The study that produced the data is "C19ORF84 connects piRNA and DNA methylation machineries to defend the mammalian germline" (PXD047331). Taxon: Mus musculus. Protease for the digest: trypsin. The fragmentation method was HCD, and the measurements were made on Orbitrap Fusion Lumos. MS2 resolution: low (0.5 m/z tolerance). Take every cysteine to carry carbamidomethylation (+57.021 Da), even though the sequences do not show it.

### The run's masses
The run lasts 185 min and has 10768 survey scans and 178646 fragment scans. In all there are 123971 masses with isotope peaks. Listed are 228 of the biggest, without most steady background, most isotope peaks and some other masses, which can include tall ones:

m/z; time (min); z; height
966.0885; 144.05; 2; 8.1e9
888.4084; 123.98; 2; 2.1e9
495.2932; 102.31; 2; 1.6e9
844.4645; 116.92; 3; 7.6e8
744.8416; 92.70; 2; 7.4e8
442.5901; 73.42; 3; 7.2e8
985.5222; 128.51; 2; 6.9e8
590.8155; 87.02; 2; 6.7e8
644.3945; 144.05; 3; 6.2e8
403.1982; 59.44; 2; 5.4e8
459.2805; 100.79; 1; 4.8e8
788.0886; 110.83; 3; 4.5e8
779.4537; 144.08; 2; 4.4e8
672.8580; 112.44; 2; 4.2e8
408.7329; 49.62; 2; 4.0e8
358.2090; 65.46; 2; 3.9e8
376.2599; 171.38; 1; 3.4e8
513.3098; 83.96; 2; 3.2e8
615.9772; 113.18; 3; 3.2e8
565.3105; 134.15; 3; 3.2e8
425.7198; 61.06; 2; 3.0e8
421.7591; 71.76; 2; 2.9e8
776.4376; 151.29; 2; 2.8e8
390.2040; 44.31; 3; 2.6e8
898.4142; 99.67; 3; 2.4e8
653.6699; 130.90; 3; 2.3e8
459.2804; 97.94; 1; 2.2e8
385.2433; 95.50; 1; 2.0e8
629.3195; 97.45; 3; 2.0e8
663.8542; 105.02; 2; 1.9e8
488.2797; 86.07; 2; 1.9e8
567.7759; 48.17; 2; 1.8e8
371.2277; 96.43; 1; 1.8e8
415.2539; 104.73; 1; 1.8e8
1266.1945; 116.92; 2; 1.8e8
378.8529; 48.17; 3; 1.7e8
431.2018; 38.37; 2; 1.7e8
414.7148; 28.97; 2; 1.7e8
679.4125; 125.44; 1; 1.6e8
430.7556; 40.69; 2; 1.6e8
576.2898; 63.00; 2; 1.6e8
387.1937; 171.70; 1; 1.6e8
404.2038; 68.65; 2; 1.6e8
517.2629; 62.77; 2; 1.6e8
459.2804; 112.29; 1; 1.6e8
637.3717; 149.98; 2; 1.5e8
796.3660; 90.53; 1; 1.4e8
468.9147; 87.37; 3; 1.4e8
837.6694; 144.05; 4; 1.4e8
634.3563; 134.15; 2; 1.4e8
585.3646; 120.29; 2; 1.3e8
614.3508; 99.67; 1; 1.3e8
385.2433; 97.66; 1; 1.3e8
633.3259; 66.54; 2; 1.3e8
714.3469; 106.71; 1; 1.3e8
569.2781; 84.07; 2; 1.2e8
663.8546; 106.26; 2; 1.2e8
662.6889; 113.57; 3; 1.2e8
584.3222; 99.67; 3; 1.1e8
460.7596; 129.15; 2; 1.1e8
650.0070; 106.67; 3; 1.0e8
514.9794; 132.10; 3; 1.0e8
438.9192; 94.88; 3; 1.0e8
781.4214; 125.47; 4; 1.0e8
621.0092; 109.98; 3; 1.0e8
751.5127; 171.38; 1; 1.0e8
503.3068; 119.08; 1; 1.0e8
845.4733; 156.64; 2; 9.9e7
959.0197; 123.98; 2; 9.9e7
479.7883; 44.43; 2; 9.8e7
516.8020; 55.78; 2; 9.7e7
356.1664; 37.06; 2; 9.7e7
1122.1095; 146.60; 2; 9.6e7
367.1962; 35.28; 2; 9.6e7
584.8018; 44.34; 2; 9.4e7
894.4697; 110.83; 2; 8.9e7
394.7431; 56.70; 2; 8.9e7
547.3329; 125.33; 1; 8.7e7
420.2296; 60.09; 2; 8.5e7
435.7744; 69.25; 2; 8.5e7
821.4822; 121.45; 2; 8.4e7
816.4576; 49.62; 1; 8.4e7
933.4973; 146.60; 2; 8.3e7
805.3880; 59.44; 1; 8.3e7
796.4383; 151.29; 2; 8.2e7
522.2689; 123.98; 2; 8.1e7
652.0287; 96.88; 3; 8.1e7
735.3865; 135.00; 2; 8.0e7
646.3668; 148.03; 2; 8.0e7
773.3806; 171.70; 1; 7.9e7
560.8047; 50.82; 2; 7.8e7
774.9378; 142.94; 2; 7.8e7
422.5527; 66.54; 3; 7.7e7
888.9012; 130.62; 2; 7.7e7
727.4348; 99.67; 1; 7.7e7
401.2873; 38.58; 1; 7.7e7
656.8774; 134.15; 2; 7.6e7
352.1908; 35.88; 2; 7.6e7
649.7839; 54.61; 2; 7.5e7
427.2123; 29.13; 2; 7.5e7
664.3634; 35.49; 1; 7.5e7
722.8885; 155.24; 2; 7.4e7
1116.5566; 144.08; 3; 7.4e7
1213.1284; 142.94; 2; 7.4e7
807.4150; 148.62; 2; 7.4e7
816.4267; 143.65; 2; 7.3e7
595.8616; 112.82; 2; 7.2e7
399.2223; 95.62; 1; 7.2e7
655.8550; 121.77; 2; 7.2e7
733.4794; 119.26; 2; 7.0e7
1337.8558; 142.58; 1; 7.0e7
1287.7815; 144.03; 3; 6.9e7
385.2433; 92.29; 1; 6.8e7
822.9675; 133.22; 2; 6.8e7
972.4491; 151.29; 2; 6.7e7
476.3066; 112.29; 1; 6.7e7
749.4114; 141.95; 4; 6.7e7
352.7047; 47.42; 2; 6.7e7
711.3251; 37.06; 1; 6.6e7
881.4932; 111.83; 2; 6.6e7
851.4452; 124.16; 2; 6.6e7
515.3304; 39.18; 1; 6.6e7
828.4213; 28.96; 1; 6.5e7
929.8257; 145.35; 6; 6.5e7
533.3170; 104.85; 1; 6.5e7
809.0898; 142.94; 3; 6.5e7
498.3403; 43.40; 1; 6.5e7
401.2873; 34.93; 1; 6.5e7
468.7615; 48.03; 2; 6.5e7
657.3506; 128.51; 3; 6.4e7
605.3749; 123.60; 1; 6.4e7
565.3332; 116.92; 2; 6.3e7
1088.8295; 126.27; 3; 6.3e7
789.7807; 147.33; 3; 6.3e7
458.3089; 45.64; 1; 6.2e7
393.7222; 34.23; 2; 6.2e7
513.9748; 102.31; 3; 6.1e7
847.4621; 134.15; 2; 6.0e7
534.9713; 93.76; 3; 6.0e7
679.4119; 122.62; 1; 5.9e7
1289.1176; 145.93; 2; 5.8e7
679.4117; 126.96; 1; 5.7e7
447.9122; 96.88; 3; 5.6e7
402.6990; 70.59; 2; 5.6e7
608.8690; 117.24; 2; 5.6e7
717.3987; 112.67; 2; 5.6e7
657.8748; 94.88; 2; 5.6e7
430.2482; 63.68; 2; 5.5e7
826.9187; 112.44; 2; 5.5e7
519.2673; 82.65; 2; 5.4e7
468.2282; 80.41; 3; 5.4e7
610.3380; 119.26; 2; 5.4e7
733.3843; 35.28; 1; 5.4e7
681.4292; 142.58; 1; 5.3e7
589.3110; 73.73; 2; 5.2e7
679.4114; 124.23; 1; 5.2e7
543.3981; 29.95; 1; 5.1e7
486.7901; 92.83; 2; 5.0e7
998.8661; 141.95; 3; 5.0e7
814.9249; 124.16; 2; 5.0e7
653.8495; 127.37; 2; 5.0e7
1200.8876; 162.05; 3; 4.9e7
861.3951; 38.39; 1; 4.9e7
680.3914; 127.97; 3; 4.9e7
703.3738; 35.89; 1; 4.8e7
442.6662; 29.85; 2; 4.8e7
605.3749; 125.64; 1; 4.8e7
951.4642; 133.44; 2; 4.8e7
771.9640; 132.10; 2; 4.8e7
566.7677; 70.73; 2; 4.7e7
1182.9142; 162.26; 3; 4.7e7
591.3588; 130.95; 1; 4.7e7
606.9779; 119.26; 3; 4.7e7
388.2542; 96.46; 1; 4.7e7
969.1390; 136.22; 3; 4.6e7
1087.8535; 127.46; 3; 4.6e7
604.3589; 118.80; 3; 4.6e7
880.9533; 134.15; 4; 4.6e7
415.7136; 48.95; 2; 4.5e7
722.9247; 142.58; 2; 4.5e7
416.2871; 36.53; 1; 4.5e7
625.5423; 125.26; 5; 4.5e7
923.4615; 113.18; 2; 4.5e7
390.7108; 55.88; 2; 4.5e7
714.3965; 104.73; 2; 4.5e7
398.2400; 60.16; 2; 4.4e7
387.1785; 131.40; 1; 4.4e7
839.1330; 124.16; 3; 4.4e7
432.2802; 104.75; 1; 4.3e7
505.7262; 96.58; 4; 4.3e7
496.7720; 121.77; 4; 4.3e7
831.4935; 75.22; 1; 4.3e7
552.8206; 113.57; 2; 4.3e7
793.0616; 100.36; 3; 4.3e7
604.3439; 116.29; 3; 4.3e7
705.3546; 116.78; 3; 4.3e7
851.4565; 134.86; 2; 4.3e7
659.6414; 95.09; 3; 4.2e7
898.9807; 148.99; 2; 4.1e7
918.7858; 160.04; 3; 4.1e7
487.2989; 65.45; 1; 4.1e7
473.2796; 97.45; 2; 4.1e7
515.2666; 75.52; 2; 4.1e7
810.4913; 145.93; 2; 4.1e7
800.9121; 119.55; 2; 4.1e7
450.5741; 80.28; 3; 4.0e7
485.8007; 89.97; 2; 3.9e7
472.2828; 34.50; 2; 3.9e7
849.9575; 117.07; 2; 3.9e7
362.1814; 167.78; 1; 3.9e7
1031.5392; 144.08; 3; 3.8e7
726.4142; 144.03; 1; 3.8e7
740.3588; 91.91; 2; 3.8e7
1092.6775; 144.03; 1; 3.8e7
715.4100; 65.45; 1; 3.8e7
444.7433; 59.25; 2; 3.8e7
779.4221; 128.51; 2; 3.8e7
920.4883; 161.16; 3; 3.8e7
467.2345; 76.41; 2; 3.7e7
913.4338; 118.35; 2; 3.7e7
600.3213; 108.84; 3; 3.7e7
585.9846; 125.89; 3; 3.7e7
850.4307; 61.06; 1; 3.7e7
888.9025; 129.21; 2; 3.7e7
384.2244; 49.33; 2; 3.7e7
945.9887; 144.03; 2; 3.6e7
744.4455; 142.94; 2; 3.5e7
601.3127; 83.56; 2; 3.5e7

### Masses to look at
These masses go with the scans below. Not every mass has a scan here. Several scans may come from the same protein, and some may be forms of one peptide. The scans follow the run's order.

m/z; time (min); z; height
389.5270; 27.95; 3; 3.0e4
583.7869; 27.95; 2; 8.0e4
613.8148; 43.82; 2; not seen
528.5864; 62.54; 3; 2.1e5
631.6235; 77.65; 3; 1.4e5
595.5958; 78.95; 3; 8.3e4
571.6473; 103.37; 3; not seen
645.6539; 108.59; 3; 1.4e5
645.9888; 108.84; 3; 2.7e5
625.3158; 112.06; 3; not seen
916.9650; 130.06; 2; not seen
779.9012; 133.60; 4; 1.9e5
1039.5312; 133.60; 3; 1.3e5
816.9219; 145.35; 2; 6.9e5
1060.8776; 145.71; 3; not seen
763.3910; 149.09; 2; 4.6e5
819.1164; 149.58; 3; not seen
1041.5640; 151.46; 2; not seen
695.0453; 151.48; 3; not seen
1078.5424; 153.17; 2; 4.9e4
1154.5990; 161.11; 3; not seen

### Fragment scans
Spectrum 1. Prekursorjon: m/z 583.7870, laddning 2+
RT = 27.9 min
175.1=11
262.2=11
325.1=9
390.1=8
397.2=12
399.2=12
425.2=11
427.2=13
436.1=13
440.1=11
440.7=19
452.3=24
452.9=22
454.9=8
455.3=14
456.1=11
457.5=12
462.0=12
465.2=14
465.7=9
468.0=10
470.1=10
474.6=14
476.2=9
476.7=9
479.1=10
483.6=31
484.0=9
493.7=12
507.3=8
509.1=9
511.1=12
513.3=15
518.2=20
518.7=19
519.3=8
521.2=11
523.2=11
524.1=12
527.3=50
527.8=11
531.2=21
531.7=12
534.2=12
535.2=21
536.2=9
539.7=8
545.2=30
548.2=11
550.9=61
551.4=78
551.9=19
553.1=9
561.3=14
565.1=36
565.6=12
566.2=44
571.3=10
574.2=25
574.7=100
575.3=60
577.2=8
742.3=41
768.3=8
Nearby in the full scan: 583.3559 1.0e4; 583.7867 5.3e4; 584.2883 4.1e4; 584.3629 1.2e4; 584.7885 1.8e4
Peak identities:
175.1	y1
262.2	y2
397.2	a4
399.2	y3
425.2	b4
483.6	y8++
527.3	y4
574.7	parent-H2O++
742.3	y6
768.3	b7
Assignment: ISSHSQQHSR
Est. probability: 99%
Other possibilities: n/a

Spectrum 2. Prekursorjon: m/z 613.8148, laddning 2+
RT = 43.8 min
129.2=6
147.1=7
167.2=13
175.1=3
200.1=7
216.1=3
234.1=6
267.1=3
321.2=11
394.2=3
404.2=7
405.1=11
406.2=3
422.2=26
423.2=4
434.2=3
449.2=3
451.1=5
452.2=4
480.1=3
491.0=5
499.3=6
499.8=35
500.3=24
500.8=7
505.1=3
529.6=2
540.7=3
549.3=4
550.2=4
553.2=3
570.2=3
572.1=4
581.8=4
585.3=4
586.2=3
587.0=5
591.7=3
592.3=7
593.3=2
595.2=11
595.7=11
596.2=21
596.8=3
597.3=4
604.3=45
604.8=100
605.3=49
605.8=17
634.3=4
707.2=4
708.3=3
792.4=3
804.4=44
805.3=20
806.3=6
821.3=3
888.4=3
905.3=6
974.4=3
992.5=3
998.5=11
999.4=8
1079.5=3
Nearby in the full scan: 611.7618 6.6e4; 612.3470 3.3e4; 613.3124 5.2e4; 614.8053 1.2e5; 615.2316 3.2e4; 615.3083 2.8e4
Peak identities: no ion series assigned
Assignment: no peptide assigned

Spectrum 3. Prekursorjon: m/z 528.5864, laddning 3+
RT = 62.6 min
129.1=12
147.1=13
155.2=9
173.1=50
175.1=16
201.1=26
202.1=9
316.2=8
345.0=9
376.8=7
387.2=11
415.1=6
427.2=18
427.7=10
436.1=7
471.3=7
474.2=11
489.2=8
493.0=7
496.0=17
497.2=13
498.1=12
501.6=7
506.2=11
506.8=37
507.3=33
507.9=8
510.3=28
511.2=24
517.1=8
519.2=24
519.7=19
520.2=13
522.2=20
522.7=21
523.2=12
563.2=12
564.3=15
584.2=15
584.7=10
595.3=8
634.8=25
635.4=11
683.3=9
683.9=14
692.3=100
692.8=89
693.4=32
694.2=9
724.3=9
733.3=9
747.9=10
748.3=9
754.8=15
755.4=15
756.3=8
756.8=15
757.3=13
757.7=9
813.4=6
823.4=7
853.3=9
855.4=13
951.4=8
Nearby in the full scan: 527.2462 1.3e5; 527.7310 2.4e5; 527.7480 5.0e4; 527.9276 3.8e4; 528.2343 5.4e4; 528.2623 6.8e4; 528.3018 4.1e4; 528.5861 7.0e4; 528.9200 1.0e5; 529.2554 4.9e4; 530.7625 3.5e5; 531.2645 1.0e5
Peak identities:
129.1	y1-H2O
147.1	y1
173.1	a2
201.1	b2
316.2	b3
522.7	parent-H2O+++
584.2	y10++
595.3	y5
634.8	y11++
692.3	y12++
724.3	y6
756.8	y13++
823.4	y7
951.4	y8
Assignment: AEDTSEKVEFTAEK
Est. probability: 99%
Other possibilities: n/a

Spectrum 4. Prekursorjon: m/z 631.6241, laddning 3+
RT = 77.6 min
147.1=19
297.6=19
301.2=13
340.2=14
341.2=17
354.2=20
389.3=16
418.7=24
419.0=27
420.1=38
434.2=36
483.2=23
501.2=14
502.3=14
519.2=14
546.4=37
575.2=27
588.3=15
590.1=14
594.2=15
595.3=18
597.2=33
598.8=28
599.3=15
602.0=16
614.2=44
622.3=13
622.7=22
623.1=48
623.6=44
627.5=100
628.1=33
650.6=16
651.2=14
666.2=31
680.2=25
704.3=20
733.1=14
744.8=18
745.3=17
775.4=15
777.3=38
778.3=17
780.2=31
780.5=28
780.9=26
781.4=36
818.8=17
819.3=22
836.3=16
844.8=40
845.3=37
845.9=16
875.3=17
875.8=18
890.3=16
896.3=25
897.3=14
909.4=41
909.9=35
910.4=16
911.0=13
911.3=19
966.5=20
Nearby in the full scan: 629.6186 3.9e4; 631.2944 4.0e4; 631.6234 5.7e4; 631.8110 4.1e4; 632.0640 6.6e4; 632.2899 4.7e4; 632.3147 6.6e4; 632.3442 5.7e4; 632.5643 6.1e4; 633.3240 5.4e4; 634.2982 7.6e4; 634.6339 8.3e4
Peak identities:
341.2	b4-H2O
546.4	y14+++ or y9++
575.2	y10++
666.2	b12++
704.3	y12++
819.3	y7
911.3	y16++
Assignment: AEGTKAWGCLCPLRGGC
Est. probability: 30%
Other possibilities: other [70%]

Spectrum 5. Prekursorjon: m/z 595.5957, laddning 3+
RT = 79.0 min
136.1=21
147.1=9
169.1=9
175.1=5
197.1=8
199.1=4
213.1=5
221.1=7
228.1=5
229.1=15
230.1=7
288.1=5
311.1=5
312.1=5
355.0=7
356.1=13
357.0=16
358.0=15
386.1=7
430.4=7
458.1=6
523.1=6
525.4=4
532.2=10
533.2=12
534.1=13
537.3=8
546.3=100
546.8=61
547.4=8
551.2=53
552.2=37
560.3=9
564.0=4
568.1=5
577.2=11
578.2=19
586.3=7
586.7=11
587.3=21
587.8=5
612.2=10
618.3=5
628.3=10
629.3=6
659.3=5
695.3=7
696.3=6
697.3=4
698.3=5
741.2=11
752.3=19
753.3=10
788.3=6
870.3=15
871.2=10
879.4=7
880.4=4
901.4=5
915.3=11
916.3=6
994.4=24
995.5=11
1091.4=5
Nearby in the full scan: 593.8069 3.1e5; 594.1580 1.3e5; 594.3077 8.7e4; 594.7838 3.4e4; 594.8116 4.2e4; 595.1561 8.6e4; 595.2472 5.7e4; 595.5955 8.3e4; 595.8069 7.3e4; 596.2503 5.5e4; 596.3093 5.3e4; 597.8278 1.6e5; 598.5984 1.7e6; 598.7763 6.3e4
Peak identities:
136.1	imm(Y)
175.1	y1
288.1	y2
458.1	y7++
532.2	y4
578.2	y9-H2O++
587.3	y9++
612.2	b5
618.3	b10-H2O++
695.3	y5
741.2	b6
752.3	y6
753.3	y6 isotope
870.3	b7
871.2	b7 isotope
915.3	y7
916.3	y7 isotope
Assignment: RDNPEEEYGYEDLR
Est. probability: 99%
Other possibilities: n/a

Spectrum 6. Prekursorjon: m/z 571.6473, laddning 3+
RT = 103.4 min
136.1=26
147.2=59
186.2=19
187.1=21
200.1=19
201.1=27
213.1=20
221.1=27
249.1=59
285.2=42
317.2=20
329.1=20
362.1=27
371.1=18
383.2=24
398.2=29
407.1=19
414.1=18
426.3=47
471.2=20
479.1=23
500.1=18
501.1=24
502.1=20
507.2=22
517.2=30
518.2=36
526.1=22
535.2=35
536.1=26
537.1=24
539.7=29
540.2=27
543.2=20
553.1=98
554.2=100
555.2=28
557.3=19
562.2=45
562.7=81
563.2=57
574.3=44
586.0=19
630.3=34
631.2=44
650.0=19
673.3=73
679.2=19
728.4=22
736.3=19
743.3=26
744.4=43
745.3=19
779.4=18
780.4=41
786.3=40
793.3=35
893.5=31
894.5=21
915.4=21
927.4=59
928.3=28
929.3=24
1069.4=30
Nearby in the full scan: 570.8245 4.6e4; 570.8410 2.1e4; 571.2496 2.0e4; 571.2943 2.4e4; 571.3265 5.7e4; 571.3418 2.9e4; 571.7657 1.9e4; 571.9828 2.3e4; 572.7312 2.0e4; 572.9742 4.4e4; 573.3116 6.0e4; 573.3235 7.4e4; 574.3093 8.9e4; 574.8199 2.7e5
Peak identities:
147.2	y1
317.2	y3
426.3	b4
557.3	y5-NH3
574.3	y5
673.3	y6
736.3	y13++
786.3	y7
793.3	y14++
915.4	y8
927.4	b8
928.3	b8 isotope
Assignment: KLLAPDCEIVQELGK
Est. probability: 99%
Other possibilities: n/a

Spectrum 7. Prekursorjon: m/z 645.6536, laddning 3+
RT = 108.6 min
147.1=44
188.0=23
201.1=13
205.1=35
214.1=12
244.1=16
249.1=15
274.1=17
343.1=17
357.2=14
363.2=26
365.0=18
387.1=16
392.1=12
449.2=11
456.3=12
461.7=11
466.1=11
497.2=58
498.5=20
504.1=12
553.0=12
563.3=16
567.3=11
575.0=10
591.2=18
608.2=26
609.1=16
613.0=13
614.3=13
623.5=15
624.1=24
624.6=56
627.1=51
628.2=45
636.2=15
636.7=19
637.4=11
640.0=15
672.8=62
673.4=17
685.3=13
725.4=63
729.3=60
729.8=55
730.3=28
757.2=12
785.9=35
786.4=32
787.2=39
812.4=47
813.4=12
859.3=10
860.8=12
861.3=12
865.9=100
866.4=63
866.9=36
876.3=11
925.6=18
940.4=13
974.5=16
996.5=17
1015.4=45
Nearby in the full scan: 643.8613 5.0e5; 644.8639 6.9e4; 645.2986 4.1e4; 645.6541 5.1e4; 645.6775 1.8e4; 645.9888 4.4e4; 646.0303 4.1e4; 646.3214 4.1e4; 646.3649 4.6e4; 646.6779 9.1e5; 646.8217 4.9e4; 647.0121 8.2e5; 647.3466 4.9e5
Peak identities:
205.1	b2
249.1	y4++
365.0	b3
449.2	y11+++
497.2	y4
563.3	a5
591.2	b5
640.0	parent-H2O+++
672.8	y11++
729.3	y12++
785.9	y13++
859.3	y7
865.9	y14++
974.5	y8
Assignment: GM[Oxidation]CLLEQIDSFKPPQR
Est. probability: 99%
Other possibilities: n/a

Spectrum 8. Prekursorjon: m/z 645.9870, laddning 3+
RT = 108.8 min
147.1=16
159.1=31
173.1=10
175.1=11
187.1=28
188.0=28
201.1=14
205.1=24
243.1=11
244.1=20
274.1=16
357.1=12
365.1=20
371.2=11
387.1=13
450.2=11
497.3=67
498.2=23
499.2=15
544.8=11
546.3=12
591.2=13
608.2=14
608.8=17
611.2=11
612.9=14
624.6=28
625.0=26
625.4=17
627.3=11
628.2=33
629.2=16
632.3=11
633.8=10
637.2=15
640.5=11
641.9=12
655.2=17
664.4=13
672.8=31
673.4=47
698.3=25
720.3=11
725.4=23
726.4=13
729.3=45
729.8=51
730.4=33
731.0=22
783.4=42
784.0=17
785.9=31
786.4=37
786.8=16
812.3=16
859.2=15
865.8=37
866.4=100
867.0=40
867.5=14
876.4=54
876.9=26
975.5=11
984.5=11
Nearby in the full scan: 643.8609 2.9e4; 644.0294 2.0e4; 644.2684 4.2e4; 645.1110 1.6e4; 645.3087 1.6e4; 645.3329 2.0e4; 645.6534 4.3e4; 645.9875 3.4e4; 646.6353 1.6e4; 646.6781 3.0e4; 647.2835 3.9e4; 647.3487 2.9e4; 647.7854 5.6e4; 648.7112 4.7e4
Peak identities:
175.1	y1
187.1	b2-H2O
205.1	b2
365.1	b3
497.3	y4
498.2	y4 isotope
544.8	y9++
591.2	b5
608.2	y10++ or y5-NH3
672.8	y11++
729.8	y12++
786.4	y13++
866.4	y14++
Assignment: GM[Oxidation]CLLEQIDSFKPPQR via the M+1 peak
Est. probability: 98%
Other possibilities: n/a

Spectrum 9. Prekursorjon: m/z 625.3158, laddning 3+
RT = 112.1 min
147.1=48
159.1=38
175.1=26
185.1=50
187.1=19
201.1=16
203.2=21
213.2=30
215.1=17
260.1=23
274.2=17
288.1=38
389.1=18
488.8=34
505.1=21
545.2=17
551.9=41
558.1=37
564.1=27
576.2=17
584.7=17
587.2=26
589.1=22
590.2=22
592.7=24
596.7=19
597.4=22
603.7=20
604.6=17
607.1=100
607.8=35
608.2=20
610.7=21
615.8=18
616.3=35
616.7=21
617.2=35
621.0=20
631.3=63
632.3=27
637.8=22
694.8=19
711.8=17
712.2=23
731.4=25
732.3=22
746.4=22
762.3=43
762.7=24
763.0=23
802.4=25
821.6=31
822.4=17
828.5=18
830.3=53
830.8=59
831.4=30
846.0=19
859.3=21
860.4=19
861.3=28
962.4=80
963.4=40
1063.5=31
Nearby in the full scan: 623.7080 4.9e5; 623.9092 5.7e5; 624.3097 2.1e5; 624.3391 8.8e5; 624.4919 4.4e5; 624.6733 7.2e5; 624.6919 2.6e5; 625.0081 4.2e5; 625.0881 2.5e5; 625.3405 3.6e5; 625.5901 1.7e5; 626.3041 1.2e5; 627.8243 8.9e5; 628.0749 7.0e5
Peak identities: no ion series assigned
Assignment: unidentified

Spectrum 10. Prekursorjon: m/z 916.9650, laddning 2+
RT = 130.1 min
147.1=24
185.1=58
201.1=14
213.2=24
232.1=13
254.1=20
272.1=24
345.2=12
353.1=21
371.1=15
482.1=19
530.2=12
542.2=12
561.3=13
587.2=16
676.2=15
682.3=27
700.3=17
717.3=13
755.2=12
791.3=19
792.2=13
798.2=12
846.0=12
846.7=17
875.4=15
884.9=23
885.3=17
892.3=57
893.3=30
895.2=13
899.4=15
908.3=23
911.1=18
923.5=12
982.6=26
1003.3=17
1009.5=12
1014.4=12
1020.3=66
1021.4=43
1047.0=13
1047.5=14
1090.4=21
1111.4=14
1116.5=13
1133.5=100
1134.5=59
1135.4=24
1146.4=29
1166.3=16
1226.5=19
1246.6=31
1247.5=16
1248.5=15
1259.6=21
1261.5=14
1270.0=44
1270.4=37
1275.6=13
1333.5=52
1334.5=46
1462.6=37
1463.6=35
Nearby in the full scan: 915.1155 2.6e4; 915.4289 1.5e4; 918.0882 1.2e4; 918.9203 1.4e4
Peak identities:
232.1	y2
254.1	b3-H2O
272.1	b3
345.2	y3
353.1	b4-H2O
371.1	b4
482.1	b5-H2O
561.3	y5
587.2	b6
676.2	y6
682.3	b7-H2O
700.3	b7
791.3	y7
892.3	y8
893.3	y8 isotope
923.5	b9-H2O
1003.3	y9-NH3
1020.3	y9
1021.4	y9 isotope
1116.5	y10-NH3
1133.5	y10
1134.5	y10 isotope
1246.6	y11
1247.5	y11 isotope
1333.5	y12
1334.5	y12 isotope
1462.6	y13
1463.6	y13 isotope
Assignment: GLTVESILQTDDDTLGR
Est. probability: 99%
Other possibilities: n/a

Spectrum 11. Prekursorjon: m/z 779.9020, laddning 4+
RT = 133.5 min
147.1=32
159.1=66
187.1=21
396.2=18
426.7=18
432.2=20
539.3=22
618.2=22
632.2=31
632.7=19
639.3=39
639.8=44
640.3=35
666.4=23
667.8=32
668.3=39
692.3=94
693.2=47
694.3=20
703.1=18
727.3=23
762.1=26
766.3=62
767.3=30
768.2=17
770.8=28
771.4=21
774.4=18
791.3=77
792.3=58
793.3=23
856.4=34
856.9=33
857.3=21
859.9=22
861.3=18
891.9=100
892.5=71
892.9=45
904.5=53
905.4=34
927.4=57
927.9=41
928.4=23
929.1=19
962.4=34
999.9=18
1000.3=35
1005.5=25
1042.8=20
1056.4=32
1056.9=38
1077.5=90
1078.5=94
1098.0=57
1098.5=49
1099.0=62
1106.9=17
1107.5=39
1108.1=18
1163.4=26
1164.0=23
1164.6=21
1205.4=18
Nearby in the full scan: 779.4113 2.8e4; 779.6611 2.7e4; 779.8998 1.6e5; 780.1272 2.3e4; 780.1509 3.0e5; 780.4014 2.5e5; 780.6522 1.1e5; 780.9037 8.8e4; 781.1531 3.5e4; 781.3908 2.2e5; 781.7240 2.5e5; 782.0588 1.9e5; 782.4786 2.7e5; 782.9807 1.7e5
Peak identities:
147.1	y1
159.1	imm(W)
187.1	y3++
396.2	y7++
432.2	b8++
539.3	b10++
618.2	y5-NH3
632.2	b11++
666.4	y12++
668.3	b12++
692.3	y6
693.2	y6 isotope
766.3	b7
774.4	y7-NH3
791.3	y7
856.4	y16++
891.9	y17++
904.5	y8
905.4	y8 isotope
927.4	y18++
962.4	b9
1000.3	b19++
1005.5	y9
1056.9	b20++
1077.5	b10
1078.5	y20++
1107.5	b21++
1163.4	b22++
Assignment: GITLHDEPVDWAAAGDHVNLTLVGM[Oxidation]DIIK
Est. probability: 99%
Other possibilities: n/a

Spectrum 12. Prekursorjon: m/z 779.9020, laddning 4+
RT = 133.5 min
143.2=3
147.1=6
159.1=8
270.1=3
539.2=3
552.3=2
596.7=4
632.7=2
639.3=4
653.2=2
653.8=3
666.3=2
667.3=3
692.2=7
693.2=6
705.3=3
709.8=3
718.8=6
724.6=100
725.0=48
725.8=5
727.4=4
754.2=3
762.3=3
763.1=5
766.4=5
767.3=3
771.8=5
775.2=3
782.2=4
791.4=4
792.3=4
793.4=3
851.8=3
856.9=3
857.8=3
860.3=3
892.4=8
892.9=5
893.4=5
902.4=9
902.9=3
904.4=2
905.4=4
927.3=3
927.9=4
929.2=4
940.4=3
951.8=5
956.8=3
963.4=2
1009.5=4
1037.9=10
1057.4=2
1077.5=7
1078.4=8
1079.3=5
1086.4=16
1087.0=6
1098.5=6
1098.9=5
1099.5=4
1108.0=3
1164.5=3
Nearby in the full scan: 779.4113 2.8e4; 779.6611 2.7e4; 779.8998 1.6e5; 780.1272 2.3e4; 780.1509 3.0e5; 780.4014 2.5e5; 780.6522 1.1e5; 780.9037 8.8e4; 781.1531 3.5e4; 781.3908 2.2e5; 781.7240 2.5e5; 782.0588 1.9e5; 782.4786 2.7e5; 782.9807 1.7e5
The same precursor as scan 11 and at about the same time. The peaks in common include scan 11's b7, b10, y1, y6, y7 and y8.
Peak identities:
147.1	y1
159.1	imm(W)
692.2	y6
766.4	b7
791.4	y7
904.4	y8
1077.5	b10
Assignment: GITLHDEPVDWAAAGDHVNLTLVGM[Oxidation]DIIK
Est. probability: 90%
Other possibilities: n/a

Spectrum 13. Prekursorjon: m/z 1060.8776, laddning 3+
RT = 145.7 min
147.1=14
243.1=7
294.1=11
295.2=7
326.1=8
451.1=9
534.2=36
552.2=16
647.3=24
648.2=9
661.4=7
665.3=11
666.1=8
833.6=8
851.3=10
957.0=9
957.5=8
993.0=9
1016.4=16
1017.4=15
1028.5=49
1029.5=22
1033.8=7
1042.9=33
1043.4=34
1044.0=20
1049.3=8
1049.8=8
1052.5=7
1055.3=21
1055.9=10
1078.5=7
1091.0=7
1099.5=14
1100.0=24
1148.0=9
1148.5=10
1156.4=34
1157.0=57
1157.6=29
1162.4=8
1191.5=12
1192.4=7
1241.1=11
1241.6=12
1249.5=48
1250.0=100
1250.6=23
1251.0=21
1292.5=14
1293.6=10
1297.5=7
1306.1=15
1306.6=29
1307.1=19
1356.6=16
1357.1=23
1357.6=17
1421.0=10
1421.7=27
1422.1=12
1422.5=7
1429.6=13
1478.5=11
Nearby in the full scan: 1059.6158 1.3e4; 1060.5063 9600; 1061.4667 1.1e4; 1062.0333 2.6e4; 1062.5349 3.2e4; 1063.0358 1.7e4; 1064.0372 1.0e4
Peak identities:
451.1	b4-H2O
552.2	b5-H2O
661.4	y6
665.3	b6-H2O
833.6	y22+++
851.3	b7-H2O
957.0	y17++
1028.5	y10
1029.5	y10 isotope
1043.4	y19++
1078.5	b9-H2O
1100.0	y20++
1157.0	y21++
1191.5	y11
1192.4	y11 isotope
1250.0	y22++
1292.5	y12
1293.6	y12 isotope
1306.6	y23++
1357.1	y24++
1421.7	y25++
1429.6	y13
Assignment: EPIETLWNLGDQELLHTYPGNVSTIQGR
Est. probability: 90%
Other possibilities: n/a

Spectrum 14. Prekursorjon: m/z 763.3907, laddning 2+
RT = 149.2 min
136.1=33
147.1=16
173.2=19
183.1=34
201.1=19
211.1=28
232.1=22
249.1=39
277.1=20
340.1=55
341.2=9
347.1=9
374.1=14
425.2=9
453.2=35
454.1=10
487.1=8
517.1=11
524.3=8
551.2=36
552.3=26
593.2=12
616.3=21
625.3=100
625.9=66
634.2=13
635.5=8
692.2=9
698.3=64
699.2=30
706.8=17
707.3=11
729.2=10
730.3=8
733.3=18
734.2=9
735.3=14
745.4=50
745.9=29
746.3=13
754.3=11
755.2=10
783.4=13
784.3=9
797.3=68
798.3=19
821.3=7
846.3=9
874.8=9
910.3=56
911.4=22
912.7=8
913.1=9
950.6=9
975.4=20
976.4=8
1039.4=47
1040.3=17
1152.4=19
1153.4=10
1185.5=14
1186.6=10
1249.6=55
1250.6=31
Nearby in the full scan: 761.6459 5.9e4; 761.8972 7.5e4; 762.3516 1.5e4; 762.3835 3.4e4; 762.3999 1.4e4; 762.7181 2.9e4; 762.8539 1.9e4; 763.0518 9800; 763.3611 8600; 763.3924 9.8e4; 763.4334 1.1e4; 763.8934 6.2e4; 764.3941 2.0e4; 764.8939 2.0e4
Peak identities:
136.1	imm(Y)
232.1	y2
249.1	a2
277.1	b2
347.1	y3
374.1	b3
487.1	b4
551.2	y5
616.3	b5
625.3	y11++
698.3	y6
699.2	y6 isotope
706.8	y12++
754.3	parent-H2O++
797.3	y7
798.3	y7 isotope
910.3	y8
911.4	y8 isotope
975.4	b8
976.4	b8 isotope
1039.4	y9
1040.3	y9 isotope
1152.4	y10
1153.4	y10 isotope
1249.6	y11
1250.6	y11 isotope
Assignment: LYPLEIVFGM[Oxidation]N[Deamidated]GR
Est. probability: 98%
Other possibilities: n/a

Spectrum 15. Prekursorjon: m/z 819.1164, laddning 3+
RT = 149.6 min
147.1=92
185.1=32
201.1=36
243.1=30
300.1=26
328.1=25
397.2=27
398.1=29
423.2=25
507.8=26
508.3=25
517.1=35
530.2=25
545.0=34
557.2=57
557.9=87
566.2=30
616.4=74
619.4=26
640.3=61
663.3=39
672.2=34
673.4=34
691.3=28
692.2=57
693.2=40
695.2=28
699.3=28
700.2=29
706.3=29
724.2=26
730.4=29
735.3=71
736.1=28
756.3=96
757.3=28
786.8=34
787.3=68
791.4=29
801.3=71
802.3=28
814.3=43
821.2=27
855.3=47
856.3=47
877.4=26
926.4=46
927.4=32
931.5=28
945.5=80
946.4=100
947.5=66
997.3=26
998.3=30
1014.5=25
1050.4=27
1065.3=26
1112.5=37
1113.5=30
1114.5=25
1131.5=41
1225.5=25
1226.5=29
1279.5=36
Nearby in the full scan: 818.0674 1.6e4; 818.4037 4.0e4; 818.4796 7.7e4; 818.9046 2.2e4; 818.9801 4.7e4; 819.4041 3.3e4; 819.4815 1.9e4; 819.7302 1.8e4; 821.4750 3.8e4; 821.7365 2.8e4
Peak identities:
147.1	y1
185.1	b2
423.2	y3
566.2	b11++
616.4	b12++
663.3	y12++ or b13-H2O++
672.2	b13++
699.3	y5
730.4	b14++
735.3	b7
736.1	b7 isotope
756.3	y6
757.3	y6 isotope
801.3	b16++
814.3	b8-H2O
855.3	y7
926.4	y8
927.4	y8 isotope
931.5	b9
997.3	y9
1014.5	b10-H2O
1112.5	y10
1113.5	y10 isotope
1131.5	b11
1225.5	y11
Assignment: ALSHLNVPVTVVLDAAVGYIM[Oxidation]EK
Est. probability: 99%
Other possibilities: n/a

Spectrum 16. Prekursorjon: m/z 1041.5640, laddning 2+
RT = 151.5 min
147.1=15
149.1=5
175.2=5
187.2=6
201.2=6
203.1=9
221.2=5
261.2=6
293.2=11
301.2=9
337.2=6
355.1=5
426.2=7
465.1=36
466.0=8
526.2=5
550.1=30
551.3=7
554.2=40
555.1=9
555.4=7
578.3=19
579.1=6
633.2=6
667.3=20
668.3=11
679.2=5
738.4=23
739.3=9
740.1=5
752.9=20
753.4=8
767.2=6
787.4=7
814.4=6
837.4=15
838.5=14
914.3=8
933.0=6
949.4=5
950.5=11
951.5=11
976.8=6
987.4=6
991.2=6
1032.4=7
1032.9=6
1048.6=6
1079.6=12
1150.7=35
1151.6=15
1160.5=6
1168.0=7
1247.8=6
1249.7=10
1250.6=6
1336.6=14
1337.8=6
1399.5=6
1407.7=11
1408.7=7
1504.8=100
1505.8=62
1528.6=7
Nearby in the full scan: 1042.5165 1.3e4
Peak identities:
147.1	y1
293.2	b2
301.2	y3
465.1	b4
466.0	b4 isotope
550.1	a5
554.2	y6
555.1	y6 isotope
578.3	b5
579.1	b5 isotope
667.3	y7
668.3	y7 isotope
738.4	y8
739.3	y8 isotope
752.9	y16++
837.4	y9
914.3	b9-H2O
950.5	y10
1032.4	parent-H2O++
1079.6	y11
1150.7	y12
1151.6	y12 isotope
1249.7	y13
1250.6	y13 isotope
1336.6	y14
1337.8	y14 isotope
1407.7	y15
1408.7	y15 isotope
1504.8	y16
1505.8	y16 isotope
Assignment: YEGDIPASVAELVALPGVGPK
Est. probability: 99%
Other possibilities: n/a

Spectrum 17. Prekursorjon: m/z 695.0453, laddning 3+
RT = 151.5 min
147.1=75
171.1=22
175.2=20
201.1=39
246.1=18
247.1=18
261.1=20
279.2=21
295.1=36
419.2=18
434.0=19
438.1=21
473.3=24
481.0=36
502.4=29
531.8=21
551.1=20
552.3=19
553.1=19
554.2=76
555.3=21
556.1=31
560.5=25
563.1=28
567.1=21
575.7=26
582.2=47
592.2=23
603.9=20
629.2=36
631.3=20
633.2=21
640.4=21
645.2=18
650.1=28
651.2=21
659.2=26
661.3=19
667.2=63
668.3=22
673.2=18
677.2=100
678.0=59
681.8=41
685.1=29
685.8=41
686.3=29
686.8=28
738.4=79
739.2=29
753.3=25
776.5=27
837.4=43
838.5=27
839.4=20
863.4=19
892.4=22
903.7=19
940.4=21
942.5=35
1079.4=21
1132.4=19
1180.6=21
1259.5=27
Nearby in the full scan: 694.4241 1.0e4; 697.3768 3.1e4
Peak identities:
147.1	y1
419.2	y9++
502.4	b10++
554.2	y6
555.3	y6 isotope
575.7	y12++
667.2	y7
668.3	y7 isotope
673.2	b13++
738.4	y8
739.2	y8 isotope
753.3	y16++
837.4	y9
838.5	y9 isotope
1079.4	y11
1132.4	b11
Assignment: YEGDIPASVAELVALPGVGPK via the M+1 peak
Est. probability: 99%
Other possibilities: n/a

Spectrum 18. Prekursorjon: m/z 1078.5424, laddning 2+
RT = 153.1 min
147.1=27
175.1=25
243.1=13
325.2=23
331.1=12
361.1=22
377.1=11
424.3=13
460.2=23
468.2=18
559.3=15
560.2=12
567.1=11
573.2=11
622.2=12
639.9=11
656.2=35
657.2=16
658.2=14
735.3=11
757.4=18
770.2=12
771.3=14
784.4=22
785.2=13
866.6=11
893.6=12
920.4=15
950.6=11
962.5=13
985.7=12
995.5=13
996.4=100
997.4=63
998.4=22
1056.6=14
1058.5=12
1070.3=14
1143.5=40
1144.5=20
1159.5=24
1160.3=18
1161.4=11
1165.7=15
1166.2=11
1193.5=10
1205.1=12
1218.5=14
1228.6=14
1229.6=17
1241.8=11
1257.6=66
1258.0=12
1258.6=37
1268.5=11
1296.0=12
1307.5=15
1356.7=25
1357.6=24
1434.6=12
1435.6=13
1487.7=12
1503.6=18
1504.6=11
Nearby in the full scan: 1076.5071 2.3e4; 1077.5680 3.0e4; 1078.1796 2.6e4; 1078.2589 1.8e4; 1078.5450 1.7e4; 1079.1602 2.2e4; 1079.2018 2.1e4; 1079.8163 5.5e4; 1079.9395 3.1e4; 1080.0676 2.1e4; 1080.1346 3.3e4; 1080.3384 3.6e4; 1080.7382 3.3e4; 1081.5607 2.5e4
Peak identities:
175.1	y1
361.1	y2
460.2	y3
559.3	y4
656.2	y5
657.2	y5 isotope
771.3	a6
784.4	y6
785.2	y6 isotope
996.4	y8
997.4	y8 isotope
1143.5	y9
1144.5	y9 isotope
1159.5	b9
1160.3	b9 isotope
1257.6	y10
1356.7	y11
1357.6	y11 isotope
1503.6	y12
1504.6	y12 isotope
Assignment: LLYDM[Oxidation]FVNFPDQPVVWR via the M+1 peak
Est. probability: 98%
Other possibilities: n/a

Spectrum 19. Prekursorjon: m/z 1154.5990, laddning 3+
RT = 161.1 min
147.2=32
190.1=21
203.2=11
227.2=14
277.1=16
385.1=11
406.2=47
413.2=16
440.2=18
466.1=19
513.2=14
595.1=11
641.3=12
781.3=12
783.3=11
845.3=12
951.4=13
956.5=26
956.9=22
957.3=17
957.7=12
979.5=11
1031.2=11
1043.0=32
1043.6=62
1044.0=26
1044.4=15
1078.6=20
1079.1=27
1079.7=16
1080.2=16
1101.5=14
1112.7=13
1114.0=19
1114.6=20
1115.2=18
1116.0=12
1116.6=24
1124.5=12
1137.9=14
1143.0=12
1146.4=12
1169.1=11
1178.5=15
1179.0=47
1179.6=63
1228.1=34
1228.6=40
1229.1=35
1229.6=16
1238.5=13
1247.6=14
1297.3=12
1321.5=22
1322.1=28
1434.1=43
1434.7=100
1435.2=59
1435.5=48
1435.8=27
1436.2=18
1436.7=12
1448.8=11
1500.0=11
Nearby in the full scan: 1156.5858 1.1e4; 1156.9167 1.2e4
Peak identities:
147.2	y1
190.1	b1
440.2	y4
466.1	b3
595.1	b4
956.9	y29+++
1043.0	y22++
1079.1	y23++
1114.0	y24++
1179.0	y25++
1228.6	y26++
1321.5	y27++
1434.7	y29++
Assignment: [Acetyl]-M[Oxidation]FEEPEWVEAAPAIVGLGAATAQVRPATAPPVK
Est. probability: 90%
Other possibilities: n/a

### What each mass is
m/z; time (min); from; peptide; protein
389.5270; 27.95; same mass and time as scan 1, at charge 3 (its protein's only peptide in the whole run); ISSHSQQHSR; Mrps6 (rests on one peptide)
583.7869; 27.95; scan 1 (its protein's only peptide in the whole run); ISSHSQQHSR; Mrps6 (rests on one peptide)
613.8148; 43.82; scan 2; unassigned; -
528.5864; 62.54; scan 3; AEDTSEKVEFTAEK; Nup50
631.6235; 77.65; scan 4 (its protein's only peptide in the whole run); AEGTKAWGCLCPLRGGC (only a guess); Lrrn4cl, if the peptide is right (rests on one peptide)
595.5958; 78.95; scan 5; RDNPEEEYGYEDLR; Hbs1l
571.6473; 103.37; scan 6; KLLAPDCEIVQELGK; Exosc3
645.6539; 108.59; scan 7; GM[Oxidation]CLLEQIDSFKPPQR; Hbs1l
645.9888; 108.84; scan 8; GM[Oxidation]CLLEQIDSFKPPQR via the M+1 peak; Hbs1l
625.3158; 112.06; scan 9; unassigned; -
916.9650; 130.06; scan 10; GLTVESILQTDDDTLGR; Nthl1
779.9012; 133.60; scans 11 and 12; GITLHDEPVDWAAAGDHVNLTLVGM[Oxidation]DIIK; Hbs1l
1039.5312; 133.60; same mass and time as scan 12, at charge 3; GITLHDEPVDWAAAGDHVNLTLVGM[Oxidation]DIIK; Hbs1l
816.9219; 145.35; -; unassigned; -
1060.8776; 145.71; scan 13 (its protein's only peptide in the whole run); EPIETLWNLGDQELLHTYPGNVSTIQGR; Polg2 (rests on one peptide)
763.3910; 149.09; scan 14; LYPLEIVFGM[Oxidation]N[Deamidated]GR; Exosc3
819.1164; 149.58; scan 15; ALSHLNVPVTVVLDAAVGYIM[Oxidation]EK; Eif2b1
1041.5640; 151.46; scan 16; YEGDIPASVAELVALPGVGPK; Nthl1
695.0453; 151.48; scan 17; YEGDIPASVAELVALPGVGPK via the M+1 peak; Nthl1
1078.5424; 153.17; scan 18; LLYDM[Oxidation]FVNFPDQPVVWR via the M+1 peak; Ints10
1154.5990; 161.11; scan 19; [Acetyl]-M[Oxidation]FEEPEWVEAAPAIVGLGAATAQVRPATAPPVK; Rrp8

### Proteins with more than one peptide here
- Scans 5, 7, 8, 11 and 12: 3 peptides of HBS1-like protein (Hbs1l, Q69ZS7). These scans cover residues 45-58, 465-480 and 531-559 of its 682 residues.
- Scans 6 and 14: 2 peptides of Exosome complex component RRP40 (Exosc3, Q7TQK4). These scans cover residues 208-235 of its 274 residues.
- Scans 10, 16 and 17: 2 peptides of Endonuclease III-like protein 1 (Nthl1, O35980). These scans cover residues 146-162 and 188-208 of its 300 residues.